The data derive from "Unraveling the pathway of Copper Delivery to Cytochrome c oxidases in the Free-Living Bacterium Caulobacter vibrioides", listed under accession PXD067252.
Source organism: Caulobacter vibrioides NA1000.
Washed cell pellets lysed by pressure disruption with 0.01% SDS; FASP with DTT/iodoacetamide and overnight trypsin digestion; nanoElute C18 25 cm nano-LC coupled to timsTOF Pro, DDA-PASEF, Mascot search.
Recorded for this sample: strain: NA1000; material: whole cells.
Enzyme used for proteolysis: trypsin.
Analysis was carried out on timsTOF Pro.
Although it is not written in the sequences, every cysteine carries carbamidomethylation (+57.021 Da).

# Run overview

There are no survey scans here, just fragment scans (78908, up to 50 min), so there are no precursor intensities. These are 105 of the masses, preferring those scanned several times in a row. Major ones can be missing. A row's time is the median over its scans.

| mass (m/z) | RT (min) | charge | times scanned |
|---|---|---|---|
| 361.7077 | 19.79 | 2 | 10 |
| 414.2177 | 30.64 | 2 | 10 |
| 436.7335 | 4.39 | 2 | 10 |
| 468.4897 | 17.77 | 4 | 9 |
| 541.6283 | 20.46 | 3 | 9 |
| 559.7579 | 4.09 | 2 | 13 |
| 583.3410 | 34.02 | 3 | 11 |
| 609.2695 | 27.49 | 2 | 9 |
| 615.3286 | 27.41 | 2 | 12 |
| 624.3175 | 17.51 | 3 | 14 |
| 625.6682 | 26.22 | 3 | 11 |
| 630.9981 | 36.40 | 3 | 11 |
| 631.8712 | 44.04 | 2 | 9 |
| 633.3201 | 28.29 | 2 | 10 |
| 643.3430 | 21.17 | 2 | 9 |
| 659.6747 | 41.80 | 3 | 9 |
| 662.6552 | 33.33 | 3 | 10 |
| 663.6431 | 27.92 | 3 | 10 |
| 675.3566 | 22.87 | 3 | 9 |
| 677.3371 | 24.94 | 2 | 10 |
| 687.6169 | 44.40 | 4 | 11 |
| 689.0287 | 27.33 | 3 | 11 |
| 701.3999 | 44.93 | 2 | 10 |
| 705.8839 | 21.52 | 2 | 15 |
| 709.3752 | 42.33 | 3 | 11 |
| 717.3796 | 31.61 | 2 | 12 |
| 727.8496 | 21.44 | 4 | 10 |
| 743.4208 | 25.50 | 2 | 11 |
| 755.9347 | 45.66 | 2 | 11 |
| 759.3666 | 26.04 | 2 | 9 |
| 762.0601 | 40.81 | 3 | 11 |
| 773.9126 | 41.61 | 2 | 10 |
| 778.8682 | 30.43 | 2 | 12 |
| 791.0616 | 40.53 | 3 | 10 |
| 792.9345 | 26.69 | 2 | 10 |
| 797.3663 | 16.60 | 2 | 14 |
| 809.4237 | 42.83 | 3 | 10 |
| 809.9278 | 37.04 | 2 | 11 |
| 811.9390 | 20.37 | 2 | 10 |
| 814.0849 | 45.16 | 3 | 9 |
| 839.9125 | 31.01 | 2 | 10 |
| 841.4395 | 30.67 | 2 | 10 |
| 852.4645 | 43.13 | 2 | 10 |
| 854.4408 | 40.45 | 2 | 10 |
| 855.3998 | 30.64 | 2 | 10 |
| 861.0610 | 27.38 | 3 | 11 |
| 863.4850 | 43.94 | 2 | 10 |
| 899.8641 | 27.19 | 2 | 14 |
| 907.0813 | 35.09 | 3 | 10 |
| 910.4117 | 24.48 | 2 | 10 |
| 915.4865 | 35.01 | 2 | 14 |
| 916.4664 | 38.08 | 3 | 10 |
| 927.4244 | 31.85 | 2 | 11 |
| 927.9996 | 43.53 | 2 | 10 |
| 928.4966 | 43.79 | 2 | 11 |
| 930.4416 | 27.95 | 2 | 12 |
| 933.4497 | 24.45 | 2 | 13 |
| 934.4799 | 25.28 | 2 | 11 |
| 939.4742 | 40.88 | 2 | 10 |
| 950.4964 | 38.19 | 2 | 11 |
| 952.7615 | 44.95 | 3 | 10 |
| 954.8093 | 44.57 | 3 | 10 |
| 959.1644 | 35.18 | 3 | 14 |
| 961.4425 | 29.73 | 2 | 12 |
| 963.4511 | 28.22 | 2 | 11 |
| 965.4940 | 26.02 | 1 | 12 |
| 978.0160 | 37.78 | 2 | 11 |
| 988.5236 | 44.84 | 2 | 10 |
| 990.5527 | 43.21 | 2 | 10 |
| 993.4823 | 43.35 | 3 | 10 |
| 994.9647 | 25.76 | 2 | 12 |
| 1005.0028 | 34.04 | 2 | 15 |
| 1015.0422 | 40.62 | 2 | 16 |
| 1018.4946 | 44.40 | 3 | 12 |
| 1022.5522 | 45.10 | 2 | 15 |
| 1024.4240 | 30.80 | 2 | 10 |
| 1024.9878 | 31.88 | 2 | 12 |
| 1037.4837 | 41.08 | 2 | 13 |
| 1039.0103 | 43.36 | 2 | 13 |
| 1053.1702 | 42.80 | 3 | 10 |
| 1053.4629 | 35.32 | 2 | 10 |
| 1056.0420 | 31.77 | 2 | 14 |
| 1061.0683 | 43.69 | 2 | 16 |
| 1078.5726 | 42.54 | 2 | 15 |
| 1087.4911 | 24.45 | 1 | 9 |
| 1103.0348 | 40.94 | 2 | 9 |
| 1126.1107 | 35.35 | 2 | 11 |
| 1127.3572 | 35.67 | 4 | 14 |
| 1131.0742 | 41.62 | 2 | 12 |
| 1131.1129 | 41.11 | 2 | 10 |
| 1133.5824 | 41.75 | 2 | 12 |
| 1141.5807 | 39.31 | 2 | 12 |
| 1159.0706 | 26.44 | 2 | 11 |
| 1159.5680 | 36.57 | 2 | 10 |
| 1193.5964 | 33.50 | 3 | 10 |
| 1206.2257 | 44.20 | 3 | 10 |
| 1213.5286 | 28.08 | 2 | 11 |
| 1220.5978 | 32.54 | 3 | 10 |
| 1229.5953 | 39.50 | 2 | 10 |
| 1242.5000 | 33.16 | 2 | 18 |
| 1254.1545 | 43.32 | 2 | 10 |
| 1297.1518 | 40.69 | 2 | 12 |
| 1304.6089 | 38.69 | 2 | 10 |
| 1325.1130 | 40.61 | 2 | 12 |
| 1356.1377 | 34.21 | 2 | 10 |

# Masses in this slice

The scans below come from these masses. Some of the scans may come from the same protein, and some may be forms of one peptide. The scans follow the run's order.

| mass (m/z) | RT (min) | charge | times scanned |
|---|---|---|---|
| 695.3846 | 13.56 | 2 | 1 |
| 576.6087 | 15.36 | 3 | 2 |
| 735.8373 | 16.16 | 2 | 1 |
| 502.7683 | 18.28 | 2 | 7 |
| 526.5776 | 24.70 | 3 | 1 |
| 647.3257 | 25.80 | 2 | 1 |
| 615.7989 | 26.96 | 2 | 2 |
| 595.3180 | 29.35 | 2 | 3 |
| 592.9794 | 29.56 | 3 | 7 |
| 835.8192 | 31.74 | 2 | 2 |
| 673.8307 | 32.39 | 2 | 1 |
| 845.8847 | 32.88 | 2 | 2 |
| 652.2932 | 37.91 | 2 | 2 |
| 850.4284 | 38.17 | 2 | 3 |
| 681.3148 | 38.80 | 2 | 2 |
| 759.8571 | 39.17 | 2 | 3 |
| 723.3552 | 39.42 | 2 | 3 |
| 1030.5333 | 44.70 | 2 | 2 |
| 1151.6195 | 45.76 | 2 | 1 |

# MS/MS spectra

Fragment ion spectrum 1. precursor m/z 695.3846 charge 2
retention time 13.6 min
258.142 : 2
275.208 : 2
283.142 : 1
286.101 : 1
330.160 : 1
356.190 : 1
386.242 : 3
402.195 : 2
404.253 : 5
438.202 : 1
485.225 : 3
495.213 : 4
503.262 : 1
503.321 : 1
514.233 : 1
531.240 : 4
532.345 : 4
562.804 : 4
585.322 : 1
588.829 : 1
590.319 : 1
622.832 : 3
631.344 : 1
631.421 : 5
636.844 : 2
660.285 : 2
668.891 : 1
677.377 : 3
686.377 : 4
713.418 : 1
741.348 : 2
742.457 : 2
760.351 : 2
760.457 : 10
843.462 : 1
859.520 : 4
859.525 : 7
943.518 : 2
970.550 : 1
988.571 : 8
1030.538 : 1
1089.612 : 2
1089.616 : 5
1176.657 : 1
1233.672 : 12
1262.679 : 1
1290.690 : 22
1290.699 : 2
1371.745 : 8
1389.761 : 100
Possible peptides:
  VGGSTEVEVKEKK - 99%
Peak assignments:
275.21 → y2
283.14 → b4-18
386.24 → y3-18
402.20 → b5
404.25 → y3
531.24 → b6
532.35 → y4
588.83 → y10(2+)
631.42 → y5
636.84 → y12-18(2+)
686.38 → parent-18(2+)
741.35 → b8-18
742.46 → y6-18
760.46 → y6
859.53 → y7
970.55 → y8-18
988.57 → y8
1089.62 → y9
1176.66 → y10
1233.67 → y11
1290.69 → y12
1389.76 → parent

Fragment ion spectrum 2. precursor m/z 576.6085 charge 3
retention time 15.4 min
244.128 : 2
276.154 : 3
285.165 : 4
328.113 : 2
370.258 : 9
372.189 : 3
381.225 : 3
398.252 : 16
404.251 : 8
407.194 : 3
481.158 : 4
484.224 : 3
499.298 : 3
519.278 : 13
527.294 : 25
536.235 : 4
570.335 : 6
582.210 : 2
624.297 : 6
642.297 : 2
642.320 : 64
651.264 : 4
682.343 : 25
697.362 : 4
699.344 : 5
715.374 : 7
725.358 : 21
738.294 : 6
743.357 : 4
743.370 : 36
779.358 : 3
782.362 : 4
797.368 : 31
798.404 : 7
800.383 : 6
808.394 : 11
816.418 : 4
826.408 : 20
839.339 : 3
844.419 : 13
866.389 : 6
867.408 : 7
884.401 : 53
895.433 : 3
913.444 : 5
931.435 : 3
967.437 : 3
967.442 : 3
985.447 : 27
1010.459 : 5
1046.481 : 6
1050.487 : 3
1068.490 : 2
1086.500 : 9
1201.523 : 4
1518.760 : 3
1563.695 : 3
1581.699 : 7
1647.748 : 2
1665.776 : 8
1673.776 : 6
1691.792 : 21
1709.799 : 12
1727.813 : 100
Possible peptides:
  RQIEDTTSDYDKEK - 99%
Peak assignments:
244.13 → int(DK)
276.15 → y2
285.17 → b2
370.26 → a3
372.19 → b6(2+)
381.23 → b3-17
398.25 → b3
404.25 → y3
407.19 → int(YDK)
481.16 → int(SDYD)
484.22 → y8-18(2+)
499.30 → a4
519.28 → y4
527.29 → b4
536.24 → int(YDKE)
642.32 → b5
682.34 → y5
715.37 → a6
725.36 → b6-18
743.37 → b6
779.36 → y6-18
797.37 → y6
816.42 → a7
826.41 → b7-18
844.42 → b7
866.39 → y7-18
884.40 → y7
913.44 → b8-18
967.44 → y8-18
985.45 → y8
1046.48 → b9
1068.49 → y9-18
1086.50 → y9
1201.52 → y10
1563.70 → b13-18
1581.70 → b13
1727.81 → parent

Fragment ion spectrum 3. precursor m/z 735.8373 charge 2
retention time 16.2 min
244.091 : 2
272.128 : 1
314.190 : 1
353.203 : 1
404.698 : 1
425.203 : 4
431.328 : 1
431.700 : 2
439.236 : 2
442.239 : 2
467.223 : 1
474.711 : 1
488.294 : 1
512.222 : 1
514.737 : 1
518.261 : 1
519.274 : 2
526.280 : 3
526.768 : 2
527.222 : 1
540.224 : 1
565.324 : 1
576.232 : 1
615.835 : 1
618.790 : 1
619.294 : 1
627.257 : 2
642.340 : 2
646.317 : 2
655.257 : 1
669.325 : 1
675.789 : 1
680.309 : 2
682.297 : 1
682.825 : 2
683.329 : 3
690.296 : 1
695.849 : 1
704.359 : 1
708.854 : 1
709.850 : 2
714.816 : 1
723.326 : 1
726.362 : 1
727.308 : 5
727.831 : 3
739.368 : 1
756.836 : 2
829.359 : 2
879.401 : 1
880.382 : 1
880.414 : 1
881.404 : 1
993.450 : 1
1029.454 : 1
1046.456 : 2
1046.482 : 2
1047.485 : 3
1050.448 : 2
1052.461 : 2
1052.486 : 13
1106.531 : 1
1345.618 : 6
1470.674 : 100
Against scan 2, this peptide measures about 257.14 Da lighter. Shared peaks include that scan's b9. Shifted by that mass: scan 2's y5 to 425.20 (y3 here), y6 to 540.22 (y4 here), y7 to 627.26 (y5 here), y9 to 829.36 (y7 here).
Possible peptides:
  RQIEDTTSDYDK - 90%
Peak assignments:
425.20 → y3
514.74 → b9-18(2+)
540.22 → y4
627.26 → y5
829.36 → y7
1029.45 → b9-17
1046.48 → b9
1047.49 → b9 iso1
1470.67 → parent

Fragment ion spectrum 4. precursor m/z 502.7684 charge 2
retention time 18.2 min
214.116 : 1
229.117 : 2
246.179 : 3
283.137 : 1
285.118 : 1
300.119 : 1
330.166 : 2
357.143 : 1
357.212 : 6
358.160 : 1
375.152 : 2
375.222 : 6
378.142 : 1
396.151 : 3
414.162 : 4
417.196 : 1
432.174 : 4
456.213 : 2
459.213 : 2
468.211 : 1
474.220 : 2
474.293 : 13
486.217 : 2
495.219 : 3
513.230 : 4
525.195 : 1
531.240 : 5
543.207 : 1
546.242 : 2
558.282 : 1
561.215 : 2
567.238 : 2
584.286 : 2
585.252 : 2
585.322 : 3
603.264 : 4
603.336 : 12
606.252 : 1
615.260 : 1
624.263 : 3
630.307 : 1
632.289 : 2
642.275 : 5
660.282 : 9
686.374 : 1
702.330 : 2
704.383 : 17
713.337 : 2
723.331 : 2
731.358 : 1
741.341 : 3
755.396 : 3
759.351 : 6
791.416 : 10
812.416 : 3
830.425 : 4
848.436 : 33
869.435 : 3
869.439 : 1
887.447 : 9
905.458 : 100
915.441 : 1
Against scan 1, the neutral mass is about 385.23 Da lighter. The peaks in common include that scan's b6. Shifted by that mass: scan 1's y6 to 375.22 (y3 here), y7 to 474.29 (y4 here), y8 to 603.34 (y5 here), y9 to 704.38 (y6 here), y10 to 791.42 (y7 here).
Possible peptides:
  VGGSTEVEVK - 99%
Peak assignments:
214.12 → b3
229.12 → int(EV)
246.18 → y2
283.14 → b4-18
330.17 → int(TEV)
357.21 → y3-18
358.16 → int(EVE)
375.15 → int(GSTE)
375.22 → y3
417.20 → int(STEV)
474.29 → y4
513.23 → b6-18
531.24 → b6
585.32 → y5-18
603.34 → y5
630.31 → b7
686.37 → y6-18
704.38 → y6
731.36 → a8
741.34 → b8-18
759.35 → b8
791.42 → y7
830.43 → y8-18
848.44 → y8
887.45 → y9-18
905.46 → y9

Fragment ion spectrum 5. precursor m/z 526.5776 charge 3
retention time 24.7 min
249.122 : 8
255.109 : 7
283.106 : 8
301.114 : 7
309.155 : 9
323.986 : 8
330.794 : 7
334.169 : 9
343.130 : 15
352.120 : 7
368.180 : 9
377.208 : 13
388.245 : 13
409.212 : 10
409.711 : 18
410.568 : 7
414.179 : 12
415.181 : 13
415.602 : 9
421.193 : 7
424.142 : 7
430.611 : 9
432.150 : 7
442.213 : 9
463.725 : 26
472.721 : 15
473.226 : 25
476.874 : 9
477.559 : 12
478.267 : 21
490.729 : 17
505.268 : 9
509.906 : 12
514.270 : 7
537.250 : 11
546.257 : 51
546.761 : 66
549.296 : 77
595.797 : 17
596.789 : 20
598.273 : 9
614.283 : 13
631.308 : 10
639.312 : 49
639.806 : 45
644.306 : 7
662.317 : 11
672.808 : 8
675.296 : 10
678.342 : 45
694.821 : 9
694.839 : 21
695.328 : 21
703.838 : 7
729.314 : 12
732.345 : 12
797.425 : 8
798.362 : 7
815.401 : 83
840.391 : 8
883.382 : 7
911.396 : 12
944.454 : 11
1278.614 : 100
Possible peptides:
  NGQ(deam)SVFEHEATTTR - 65%
  N(deam)GQSVFEHEATTTR - 35%
Peak assignments (best match):
283.11 → b3-18
301.11 → b3
377.21 → y3
414.18 → int(FEH)
463.73 → y8-18(2+)
472.72 → y8(2+)
478.27 → y4
537.25 → y9-18(2+)
546.26 → y9(2+)
546.76 → y9(2+) iso1
549.30 → y5
595.80 → y10(2+)
639.31 → y11(2+)
678.34 → y6
694.82 → y12-18(2+)
695.33 → y12-17(2+)
703.84 → y12(2+)
732.35 → y13(2+)
798.36 → y7-17
815.40 → y7
944.45 → y8

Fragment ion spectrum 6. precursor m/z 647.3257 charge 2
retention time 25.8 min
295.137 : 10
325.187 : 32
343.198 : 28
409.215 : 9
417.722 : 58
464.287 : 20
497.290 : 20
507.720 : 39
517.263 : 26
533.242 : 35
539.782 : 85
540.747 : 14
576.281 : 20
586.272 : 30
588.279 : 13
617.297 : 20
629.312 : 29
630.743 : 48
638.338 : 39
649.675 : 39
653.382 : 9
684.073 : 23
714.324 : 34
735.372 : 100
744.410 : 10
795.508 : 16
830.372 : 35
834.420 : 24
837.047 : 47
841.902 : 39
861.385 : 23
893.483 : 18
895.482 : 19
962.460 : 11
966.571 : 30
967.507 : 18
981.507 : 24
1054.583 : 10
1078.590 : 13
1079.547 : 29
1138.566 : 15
Possible peptides:
  SQPFVSGEVSTR - 90%
Peak assignments:
295.14 → b3-18
409.22 → y8-17(2+)
417.72 → y8(2+)
539.78 → y10(2+)
617.30 → int(PFVSGE)
735.37 → y7
981.51 → y9

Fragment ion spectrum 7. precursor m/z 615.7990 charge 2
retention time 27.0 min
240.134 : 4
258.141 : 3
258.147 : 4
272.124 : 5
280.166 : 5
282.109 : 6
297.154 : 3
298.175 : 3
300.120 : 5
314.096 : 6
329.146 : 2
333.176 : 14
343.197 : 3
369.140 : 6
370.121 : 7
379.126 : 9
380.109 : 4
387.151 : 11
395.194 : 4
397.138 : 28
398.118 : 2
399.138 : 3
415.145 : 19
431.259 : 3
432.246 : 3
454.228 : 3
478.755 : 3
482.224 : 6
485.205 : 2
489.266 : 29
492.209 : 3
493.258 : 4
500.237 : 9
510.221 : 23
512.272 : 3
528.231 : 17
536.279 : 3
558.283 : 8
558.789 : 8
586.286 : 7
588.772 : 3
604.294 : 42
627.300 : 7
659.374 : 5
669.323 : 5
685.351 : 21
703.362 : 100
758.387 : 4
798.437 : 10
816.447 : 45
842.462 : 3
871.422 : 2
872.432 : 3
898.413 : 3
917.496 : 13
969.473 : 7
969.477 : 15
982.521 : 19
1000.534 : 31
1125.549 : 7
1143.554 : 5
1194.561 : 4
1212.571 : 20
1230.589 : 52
Possible peptides:
  DDT(-h2o)TIVDGVGEK - 85%
Peak assignments:
258.15 → y2-18
272.12 → int(VDG)
280.17 → int(T(-h2o)TI-18)
282.11 → int(DT(-h2o)T-18)
298.18 → int(T(-h2o)TI)
300.12 → int(DT(-h2o)T)
314.10 → b3
329.15 → int(DGVG)
333.18 → y3
387.15 → a4
397.14 → b4-18
415.15 → b4
432.25 → y4
489.27 → y5
500.24 → a5
510.22 → b5-18
528.23 → b5
558.28 → y11(2+)
558.79 → y11(2+) iso1
586.29 → y6-18
604.29 → y6
627.30 → b6
685.35 → y7-18
703.36 → y7
798.44 → y8-18
816.45 → y8
898.41 → b9
917.50 → y9
982.52 → y10-18
1000.53 → y10
1230.59 → parent

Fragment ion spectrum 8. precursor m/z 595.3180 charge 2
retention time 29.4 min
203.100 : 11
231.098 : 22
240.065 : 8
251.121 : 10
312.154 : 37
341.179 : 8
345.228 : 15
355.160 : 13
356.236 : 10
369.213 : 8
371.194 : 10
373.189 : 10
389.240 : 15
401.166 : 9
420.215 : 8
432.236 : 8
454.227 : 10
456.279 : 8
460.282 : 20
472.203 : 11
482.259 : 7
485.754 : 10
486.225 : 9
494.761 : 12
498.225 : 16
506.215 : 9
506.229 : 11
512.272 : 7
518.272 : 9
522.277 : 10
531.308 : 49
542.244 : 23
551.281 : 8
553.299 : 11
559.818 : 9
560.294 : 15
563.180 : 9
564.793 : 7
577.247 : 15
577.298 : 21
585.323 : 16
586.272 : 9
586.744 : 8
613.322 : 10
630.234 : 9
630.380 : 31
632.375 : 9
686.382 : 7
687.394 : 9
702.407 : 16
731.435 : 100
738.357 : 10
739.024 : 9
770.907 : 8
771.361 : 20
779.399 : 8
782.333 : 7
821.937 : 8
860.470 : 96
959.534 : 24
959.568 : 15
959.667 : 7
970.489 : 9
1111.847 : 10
Possible peptides:
  ETVETVAALEK - 99%
Peak assignments:
203.10 → a2
231.10 → b2
312.15 → b3-18
389.24 → y3
460.28 → y4
522.28 → y10-17(2+)
531.31 → y5
542.24 → b5-18
630.38 → y6
731.44 → y7
860.47 → y8
959.53 → y9

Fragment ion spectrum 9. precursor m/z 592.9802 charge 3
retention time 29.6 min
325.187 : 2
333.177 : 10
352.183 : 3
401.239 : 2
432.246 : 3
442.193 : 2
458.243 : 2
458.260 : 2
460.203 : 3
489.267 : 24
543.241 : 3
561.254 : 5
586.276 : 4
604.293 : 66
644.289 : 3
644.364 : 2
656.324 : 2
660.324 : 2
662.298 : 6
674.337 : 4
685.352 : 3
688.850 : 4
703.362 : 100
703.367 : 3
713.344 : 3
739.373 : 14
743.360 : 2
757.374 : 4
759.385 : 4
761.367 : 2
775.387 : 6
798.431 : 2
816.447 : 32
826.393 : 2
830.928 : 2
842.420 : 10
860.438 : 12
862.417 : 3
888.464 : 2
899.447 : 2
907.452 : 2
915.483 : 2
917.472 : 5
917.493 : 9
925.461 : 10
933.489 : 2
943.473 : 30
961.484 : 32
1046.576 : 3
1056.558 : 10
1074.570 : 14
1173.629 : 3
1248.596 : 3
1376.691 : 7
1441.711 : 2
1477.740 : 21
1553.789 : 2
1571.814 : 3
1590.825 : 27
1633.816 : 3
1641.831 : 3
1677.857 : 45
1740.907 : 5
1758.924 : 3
Relative to scan 7, this peptide measures about 546.34 Da heavier. Recurring here: that scan's y3, y4, y5, y6, y7, y8 and y9. Moved by the same mass: that scan's b3 to 860.44 (b8 here), b4 to 961.48 (b9 here), b5 to 1074.57 (b10 here), b6 to 1173.63 (b11 here).
Possible peptides:
  VSITKDDTTIVDGVGEK - 99%
Peak assignments:
333.18 → y3
352.18 → y7(2+)
401.24 → b4
432.25 → y4
458.26 → int(ITKD)
460.20 → int(TKDD)
489.27 → y5
604.29 → y6
644.36 → b6
685.35 → y7-18
688.85 → y13(2+)
703.36 → y7
739.37 → y14(2+)
759.39 → b7
798.43 → y8-18
816.45 → y8
842.42 → b8-18
860.44 → b8
917.49 → y9
933.49 → a9
943.47 → b9-18
961.48 → b9
1046.58 → a10
1056.56 → b10-18
1074.57 → b10
1173.63 → b11
1248.60 → y12
1376.69 → y13
1477.74 → y14
1590.83 → y15
1677.86 → y16

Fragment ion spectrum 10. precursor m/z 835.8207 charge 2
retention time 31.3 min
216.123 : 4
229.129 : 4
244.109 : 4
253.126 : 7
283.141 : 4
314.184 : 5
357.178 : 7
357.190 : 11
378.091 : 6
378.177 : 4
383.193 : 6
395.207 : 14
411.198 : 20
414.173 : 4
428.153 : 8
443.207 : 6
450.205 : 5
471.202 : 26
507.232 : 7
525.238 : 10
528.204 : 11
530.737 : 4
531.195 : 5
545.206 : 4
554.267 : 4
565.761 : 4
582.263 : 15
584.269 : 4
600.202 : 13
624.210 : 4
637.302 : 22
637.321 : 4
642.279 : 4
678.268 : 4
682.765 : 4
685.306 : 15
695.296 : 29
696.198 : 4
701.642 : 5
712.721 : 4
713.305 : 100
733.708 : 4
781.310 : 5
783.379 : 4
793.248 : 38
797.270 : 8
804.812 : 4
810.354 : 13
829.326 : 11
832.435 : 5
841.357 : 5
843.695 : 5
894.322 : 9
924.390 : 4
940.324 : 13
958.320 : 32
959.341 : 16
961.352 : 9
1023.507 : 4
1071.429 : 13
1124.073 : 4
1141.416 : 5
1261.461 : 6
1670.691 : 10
Possible peptides:
  GGGAPAGGGMPGGM(ox)GDM(ox)DF - 90%
Peak assignments:
283.14 → int(GGAP)
411.20 → b6
428.15 → y3
450.21 → b7-18
471.20 → int(PAGGGM)
507.23 → b8-18
525.24 → b8
554.27 → a9
582.26 → b9
600.20 → y5
685.31 → a10
695.30 → b10-18
713.31 → b10
797.27 → y8-64
810.35 → b11
894.32 → y9-64
924.39 → b13
940.32 → y9-18
958.32 → y9
1071.43 → b14

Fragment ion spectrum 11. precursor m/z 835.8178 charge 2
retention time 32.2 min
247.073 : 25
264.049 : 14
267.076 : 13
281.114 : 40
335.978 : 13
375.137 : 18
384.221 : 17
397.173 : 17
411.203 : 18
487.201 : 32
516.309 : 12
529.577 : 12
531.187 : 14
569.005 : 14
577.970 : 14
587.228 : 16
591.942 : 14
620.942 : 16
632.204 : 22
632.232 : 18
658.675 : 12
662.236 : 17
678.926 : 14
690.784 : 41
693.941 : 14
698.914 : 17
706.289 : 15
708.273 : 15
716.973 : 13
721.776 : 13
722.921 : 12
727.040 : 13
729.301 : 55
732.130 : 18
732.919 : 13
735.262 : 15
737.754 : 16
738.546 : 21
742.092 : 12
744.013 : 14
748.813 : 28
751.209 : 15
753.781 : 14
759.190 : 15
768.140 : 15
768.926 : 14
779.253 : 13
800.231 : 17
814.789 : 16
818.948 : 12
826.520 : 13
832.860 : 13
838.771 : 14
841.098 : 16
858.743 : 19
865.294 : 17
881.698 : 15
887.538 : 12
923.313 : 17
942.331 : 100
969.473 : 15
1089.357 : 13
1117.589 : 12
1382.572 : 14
Possible peptides:
  GGGAPAGGGM(ox)PGGM(ox)GDMDF - 40%
  GGGAPAGGGM(ox)PGGMGDM(ox)DF - 15%
Peak assignments (best match):
281.11 → y2
411.20 → b6
729.30 → b10
942.33 → y9
1089.36 → y10

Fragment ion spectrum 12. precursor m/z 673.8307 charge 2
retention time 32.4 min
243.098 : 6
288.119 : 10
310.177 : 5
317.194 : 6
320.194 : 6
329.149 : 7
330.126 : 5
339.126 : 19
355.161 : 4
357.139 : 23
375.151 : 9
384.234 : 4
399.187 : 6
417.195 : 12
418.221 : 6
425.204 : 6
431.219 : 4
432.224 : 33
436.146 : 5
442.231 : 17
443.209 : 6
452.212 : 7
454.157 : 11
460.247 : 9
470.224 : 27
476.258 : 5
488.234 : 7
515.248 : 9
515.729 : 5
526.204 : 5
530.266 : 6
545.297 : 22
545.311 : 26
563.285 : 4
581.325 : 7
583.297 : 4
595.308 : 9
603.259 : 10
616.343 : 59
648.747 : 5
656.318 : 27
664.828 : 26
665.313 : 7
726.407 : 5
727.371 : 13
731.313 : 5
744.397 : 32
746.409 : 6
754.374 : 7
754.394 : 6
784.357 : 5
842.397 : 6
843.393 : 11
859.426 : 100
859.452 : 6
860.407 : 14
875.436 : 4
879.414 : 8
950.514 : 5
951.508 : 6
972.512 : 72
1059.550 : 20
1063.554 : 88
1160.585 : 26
Possible peptides:
  GETSLDQALDAAR - 99%
Peak assignments:
288.12 → b3
317.19 → y3
357.14 → b4-18
375.15 → b4
417.20 → int(TSLD)
432.22 → y4
470.22 → b5-18
488.23 → b5
530.27 → y10(2+)
545.31 → y5
603.26 → b6
616.34 → y6
664.83 → parent-18(2+)
665.31 → parent-17(2+)
727.37 → y7-17
731.31 → b7
744.40 → y7
784.36 → b8-18
842.40 → y8-17
859.43 → y8
972.51 → y9
1059.55 → y10
1160.59 → y11

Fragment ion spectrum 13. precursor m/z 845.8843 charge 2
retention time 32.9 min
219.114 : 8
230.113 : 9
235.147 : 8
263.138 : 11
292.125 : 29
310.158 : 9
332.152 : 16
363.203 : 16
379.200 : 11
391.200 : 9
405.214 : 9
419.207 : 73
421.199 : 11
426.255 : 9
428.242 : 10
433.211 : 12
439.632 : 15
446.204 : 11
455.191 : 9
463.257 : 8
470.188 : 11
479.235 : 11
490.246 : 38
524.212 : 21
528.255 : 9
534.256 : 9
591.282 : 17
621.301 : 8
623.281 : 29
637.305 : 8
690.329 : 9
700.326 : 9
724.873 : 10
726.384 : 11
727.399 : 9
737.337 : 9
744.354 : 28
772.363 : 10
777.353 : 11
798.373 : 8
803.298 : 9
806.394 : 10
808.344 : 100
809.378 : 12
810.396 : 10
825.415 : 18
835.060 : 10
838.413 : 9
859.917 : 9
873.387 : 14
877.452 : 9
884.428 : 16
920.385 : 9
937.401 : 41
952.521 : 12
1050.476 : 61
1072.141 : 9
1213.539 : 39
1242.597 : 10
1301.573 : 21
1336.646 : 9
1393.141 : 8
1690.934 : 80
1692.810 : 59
Possible peptides:
  GAYVSYLEGCTAPM(ox)R - 99%
Peak assignments:
292.13 → b3
363.20 → a4
391.20 → b4
419.21 → y3
463.26 → int(VSYL)
490.25 → y4
591.28 → y5
623.28 → b6-18
700.33 → y12(2+)
808.34 → y7
873.39 → y8-64
937.40 → y8
1050.48 → y9
1213.54 → y10

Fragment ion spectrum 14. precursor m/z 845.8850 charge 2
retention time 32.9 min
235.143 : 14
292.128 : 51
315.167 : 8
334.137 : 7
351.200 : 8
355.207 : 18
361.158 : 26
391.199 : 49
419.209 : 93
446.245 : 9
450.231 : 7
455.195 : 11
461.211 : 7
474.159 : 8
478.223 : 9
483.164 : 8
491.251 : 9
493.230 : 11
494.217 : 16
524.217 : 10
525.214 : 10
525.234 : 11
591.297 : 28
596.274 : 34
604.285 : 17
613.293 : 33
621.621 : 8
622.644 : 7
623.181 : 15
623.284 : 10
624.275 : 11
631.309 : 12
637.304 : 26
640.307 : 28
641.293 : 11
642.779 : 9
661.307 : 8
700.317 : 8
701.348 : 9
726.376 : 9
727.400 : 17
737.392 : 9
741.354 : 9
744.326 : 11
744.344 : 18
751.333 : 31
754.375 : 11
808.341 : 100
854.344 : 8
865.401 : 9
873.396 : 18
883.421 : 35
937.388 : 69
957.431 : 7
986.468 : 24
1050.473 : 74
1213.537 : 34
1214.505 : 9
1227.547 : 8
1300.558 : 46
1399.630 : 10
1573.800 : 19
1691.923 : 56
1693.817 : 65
Same precursor as scan 13 and at about the same time. The peaks in common include scan 13's b3, b4, y3, y7, y8, y9, y10 and y12(2+).
Possible peptides:
  GAYVSYLEGCTAPM(ox)R - 99%
Peak assignments:
292.13 → b3
355.21 → y3-64
391.20 → b4
419.21 → y3
478.22 → b5
493.23 → int(SYLE)
591.30 → y5
623.28 → b6-18
641.29 → b6
700.32 → y12(2+)
744.34 → y7-64
751.33 → y6
754.38 → b7
808.34 → y7
865.40 → b8-18
883.42 → b8
937.39 → y8
986.47 → y9-64
1050.47 → y9
1213.54 → y10
1300.56 → y11
1399.63 → y12

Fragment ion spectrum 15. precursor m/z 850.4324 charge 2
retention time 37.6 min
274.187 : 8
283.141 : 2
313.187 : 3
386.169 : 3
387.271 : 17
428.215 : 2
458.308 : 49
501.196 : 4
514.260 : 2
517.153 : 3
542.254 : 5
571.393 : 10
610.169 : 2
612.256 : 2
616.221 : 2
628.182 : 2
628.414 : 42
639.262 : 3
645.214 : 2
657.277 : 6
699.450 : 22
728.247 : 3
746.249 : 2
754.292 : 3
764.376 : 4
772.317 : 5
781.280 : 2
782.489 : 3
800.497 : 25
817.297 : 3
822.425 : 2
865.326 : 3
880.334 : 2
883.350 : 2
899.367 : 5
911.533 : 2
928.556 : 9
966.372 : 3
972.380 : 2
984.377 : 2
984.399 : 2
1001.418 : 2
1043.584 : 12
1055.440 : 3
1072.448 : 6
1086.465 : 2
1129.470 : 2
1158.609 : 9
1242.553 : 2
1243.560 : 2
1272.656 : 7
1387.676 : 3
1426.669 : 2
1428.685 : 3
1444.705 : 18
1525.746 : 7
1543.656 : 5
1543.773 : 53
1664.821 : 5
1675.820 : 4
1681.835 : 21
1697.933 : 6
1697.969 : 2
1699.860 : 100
Possible peptides:
  GVVGDNDDQTAGIAIVR - 99%
Peak assignments:
274.19 → y2
313.19 → b4
386.17 → int(VGDN)
387.27 → y3
428.22 → b5
458.31 → y4
514.26 → a6
542.25 → b6
571.39 → y5
628.41 → y6
639.26 → b7-18
657.28 → b7
699.45 → y7
754.29 → b8-18
772.32 → b8
782.49 → y8-18
800.50 → y8
883.35 → b9-17
911.53 → y9-17
928.56 → y9
984.40 → b10-17
1001.42 → b10
1043.58 → y10
1055.44 → b11-17
1072.45 → b11
1129.47 → b12
1158.61 → y11
1242.55 → b13
1243.56 → b13 iso1
1272.66 → y12
1387.68 → y13
1426.67 → b15
1444.71 → y14
1525.75 → b16
1543.77 → y15
1699.86 → parent

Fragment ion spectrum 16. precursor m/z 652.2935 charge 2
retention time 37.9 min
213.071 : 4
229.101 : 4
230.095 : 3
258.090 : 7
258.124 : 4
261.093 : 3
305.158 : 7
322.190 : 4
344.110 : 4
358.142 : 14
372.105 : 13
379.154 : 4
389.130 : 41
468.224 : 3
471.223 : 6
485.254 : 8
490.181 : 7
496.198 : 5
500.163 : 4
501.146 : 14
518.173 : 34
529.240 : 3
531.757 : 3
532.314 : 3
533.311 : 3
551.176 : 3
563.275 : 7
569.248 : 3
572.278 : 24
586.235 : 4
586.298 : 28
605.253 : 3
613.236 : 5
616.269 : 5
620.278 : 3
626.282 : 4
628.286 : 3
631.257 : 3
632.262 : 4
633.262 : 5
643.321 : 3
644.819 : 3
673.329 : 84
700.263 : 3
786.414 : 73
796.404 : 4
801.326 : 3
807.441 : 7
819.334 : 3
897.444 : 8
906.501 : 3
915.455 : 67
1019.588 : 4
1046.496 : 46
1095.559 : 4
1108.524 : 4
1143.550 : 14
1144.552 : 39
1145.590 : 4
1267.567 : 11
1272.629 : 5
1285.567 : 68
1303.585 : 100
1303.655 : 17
Possible peptides:
  CPMELSTYFR - 99%
Peak assignments:
229.10 → int(PM)
230.10 → a2
258.09 → b2
305.16 → y2-17
322.19 → y2
358.14 → int(PME)
389.13 → b3
468.22 → y3-17
485.25 → y3
490.18 → a4
500.16 → b4-18
518.17 → b4
563.28 → y9-18(2+)
572.28 → y9(2+)
586.30 → y4
631.26 → b5
673.33 → y5
786.41 → y6
801.33 → b7-18
819.33 → b7
897.44 → y7-18
915.46 → y7
1046.50 → y8
1143.55 → y9
1303.59 → parent

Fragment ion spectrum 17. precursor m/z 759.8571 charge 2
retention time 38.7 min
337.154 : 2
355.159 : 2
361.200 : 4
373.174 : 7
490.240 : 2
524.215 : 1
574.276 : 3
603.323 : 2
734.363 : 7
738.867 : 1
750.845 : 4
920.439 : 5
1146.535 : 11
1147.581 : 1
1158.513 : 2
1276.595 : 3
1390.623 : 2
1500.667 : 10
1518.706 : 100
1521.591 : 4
Possible peptides:
  KDEPEWMLEWR - 99%
Peak assignments:
355.16 → b3-18
361.20 → y2
373.17 → b3
490.24 → y3
603.32 → y4
734.36 → y5
750.85 → parent-18(2+)
920.44 → y6
1146.54 → y8
1158.51 → b9
1518.71 → parent

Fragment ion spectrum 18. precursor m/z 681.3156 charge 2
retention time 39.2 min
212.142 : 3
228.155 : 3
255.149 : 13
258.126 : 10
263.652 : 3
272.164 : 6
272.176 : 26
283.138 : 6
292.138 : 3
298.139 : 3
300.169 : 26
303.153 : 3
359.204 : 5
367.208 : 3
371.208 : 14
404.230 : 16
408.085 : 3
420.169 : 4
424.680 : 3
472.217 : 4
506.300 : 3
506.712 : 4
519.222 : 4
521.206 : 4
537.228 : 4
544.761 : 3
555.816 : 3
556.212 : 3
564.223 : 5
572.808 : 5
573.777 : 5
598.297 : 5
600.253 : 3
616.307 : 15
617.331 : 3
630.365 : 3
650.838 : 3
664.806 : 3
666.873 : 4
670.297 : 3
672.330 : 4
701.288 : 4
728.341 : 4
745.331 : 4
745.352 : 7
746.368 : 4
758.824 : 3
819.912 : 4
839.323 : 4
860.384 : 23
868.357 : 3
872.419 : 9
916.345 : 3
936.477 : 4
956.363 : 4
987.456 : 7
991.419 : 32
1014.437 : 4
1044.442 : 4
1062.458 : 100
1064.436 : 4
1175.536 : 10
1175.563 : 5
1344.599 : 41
Possible peptides:
  WLAMDEPDWAK - 99%
Peak assignments:
258.13 → int(WA)
272.18 → a2
300.17 → b2
371.21 → b3
404.23 → y3
598.30 → y5-18
616.31 → y5
745.35 → y6
860.38 → y7
991.42 → y8
1044.44 → y9-18
1062.46 → y9
1175.54 → y10

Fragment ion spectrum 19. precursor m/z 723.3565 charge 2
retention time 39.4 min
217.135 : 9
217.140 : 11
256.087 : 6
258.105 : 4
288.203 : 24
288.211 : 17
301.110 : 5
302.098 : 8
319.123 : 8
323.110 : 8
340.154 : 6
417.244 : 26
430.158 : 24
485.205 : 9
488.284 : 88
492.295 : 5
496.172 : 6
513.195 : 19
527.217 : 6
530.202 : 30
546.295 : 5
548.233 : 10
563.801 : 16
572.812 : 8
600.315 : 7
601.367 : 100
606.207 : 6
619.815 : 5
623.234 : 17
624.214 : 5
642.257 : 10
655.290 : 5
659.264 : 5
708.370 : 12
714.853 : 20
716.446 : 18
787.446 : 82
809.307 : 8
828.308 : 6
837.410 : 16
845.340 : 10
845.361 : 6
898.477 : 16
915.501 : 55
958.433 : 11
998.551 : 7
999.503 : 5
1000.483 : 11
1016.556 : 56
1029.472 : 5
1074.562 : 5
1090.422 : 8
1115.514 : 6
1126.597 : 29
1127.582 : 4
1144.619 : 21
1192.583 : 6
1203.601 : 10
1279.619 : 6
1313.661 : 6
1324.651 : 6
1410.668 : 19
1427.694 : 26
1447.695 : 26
Possible peptides:
  DGEQTQWLAELR - 99%
Peak assignments:
288.20 → y2
302.10 → b3
417.24 → y3
430.16 → b4
488.28 → y4
513.20 → b5-18
563.80 → y9-18(2+)
572.81 → y9(2+)
601.37 → y5
659.26 → b6
714.85 → parent-17(2+)
787.45 → y6
828.31 → b7-17
845.34 → b7
898.48 → y7-17
915.50 → y7
958.43 → b8
998.55 → y8-18
1016.56 → y8
1029.47 → b9
1126.60 → y9-18
1127.58 → y9-17
1144.62 → y9
1313.66 → y11-17

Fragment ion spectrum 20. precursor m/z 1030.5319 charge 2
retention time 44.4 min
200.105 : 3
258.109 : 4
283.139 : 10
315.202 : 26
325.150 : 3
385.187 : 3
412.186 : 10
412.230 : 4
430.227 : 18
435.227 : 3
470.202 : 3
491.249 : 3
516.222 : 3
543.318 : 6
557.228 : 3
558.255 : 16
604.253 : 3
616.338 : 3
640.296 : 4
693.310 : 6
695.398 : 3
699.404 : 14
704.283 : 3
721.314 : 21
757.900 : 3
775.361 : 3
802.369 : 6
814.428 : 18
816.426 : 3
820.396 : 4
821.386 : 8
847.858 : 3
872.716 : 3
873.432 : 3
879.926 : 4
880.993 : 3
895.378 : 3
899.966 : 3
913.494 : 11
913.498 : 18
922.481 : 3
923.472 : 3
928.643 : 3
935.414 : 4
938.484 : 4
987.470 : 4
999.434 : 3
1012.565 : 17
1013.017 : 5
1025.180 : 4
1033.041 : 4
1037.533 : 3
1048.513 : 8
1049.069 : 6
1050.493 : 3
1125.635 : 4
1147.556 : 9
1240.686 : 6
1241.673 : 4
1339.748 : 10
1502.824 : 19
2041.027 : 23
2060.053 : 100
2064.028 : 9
Possible peptides:
  AQTEQYVDLVVDGVIDPAK - 99%
Peak assignments:
200.11 → b2
258.11 → int(EQ)
283.14 → b3-18
315.20 → y3
412.19 → b4-18
430.23 → y4
491.25 → int(YVDL)
543.32 → y5
558.26 → b5
699.40 → y7
704.28 → b6-17
721.31 → b6
802.37 → b7-18
814.43 → y8
820.40 → b7
913.50 → y9
922.48 → y17-17(2+)
935.41 → b8
1012.57 → y10
1048.51 → b9
1125.64 → y11
1147.56 → b10
1240.69 → y12
1339.75 → y13
1502.82 → y14
2060.05 → parent

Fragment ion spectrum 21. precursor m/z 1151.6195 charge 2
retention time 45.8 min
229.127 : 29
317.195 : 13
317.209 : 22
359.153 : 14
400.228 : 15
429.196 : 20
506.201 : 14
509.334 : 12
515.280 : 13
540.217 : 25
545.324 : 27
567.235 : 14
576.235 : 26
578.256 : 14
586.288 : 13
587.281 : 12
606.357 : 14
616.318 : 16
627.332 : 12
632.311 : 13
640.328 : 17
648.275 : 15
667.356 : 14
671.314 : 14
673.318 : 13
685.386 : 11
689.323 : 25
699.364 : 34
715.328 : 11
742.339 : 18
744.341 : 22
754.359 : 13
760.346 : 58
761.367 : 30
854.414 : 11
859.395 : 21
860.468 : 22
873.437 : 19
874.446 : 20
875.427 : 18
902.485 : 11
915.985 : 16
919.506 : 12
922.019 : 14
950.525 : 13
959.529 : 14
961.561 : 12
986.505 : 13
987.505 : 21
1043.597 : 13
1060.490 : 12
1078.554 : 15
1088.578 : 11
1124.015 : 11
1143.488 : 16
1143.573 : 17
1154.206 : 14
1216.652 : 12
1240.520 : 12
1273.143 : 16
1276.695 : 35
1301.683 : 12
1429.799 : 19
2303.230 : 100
Possible peptides:
  AM(ox)LEDIAILTGAQVVSEDIGIK - 45%
  AM(ox)LEDIAILTGAQVVSEDLGIK - 45%
Peak assignments (best match):
429.20 → int(EDIA)
545.32 → y5
576.24 → b5
671.31 → b6-18
689.32 → b6
742.34 → b7-18
760.35 → b7
860.47 → y8
873.44 → b8
874.45 → b8 iso1
959.53 → y9
986.51 → b9
1429.80 → y14

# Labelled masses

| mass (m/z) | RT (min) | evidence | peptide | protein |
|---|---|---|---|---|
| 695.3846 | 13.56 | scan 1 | VGGSTEVEVKEKK | groEL |
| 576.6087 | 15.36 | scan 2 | RQIEDTTSDYDKEK | groEL |
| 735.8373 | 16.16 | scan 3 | RQIEDTTSDYDK | groEL |
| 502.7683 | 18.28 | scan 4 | VGGSTEVEVK | groEL |
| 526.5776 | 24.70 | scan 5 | NGQ(deam)SVFEHEATTTR (site uncertain) | sufB |
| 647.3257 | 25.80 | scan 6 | SQPFVSGEVSTR | Urea carboxylase (A0A0H3C9E1) |
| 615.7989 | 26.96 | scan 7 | DDT(-h2o)TIVDGVGEK | groEL |
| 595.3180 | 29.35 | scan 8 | ETVETVAALEK | sufB |
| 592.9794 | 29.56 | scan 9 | VSITKDDTTIVDGVGEK | groEL |
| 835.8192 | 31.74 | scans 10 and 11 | GGGAPAGGGMPGGM(ox)GDM(ox)DF | groEL |
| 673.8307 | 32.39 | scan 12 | GETSLDQALDAAR | miaA |
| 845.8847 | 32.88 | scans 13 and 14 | GAYVSYLEGCTAPM(ox)R | sufB |
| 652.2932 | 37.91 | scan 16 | CPMELSTYFR | sufB |
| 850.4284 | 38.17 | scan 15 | GVVGDNDDQTAGIAIVR | groEL |
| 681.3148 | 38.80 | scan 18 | WLAMDEPDWAK | sufB |
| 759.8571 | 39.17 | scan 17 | KDEPEWMLEWR | sufB |
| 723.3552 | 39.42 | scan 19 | DGEQTQWLAELR | CC_2620 |
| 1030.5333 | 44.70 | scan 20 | AQTEQYVDLVVDGVIDPAK | groEL |
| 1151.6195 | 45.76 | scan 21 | AM(ox)LEDIAILTGAQVVSEDIGIK (I or L uncertain) | groEL |

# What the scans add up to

- Scans 1, 2, 3, 4, 7, 9, 10, 15, 20 and 21: 10 peptides of Chaperonin GroEL (groEL, B8H163). These scans cover residues 287-308, 323-339, 351-364, 381-393, 428-444, 481-499 and 529-547 of its 547 residues. Scan 11 may belong here too.
- Scans 5, 8, 13, 14, 16, 17 and 18: 6 peptides of ABC transporter-associated protein SufB (sufB, A0A0H3C9H3). These scans cover residues 6-16, 46-56, 63-73, 209-218, 237-251 and 420-433 of its 489 residues.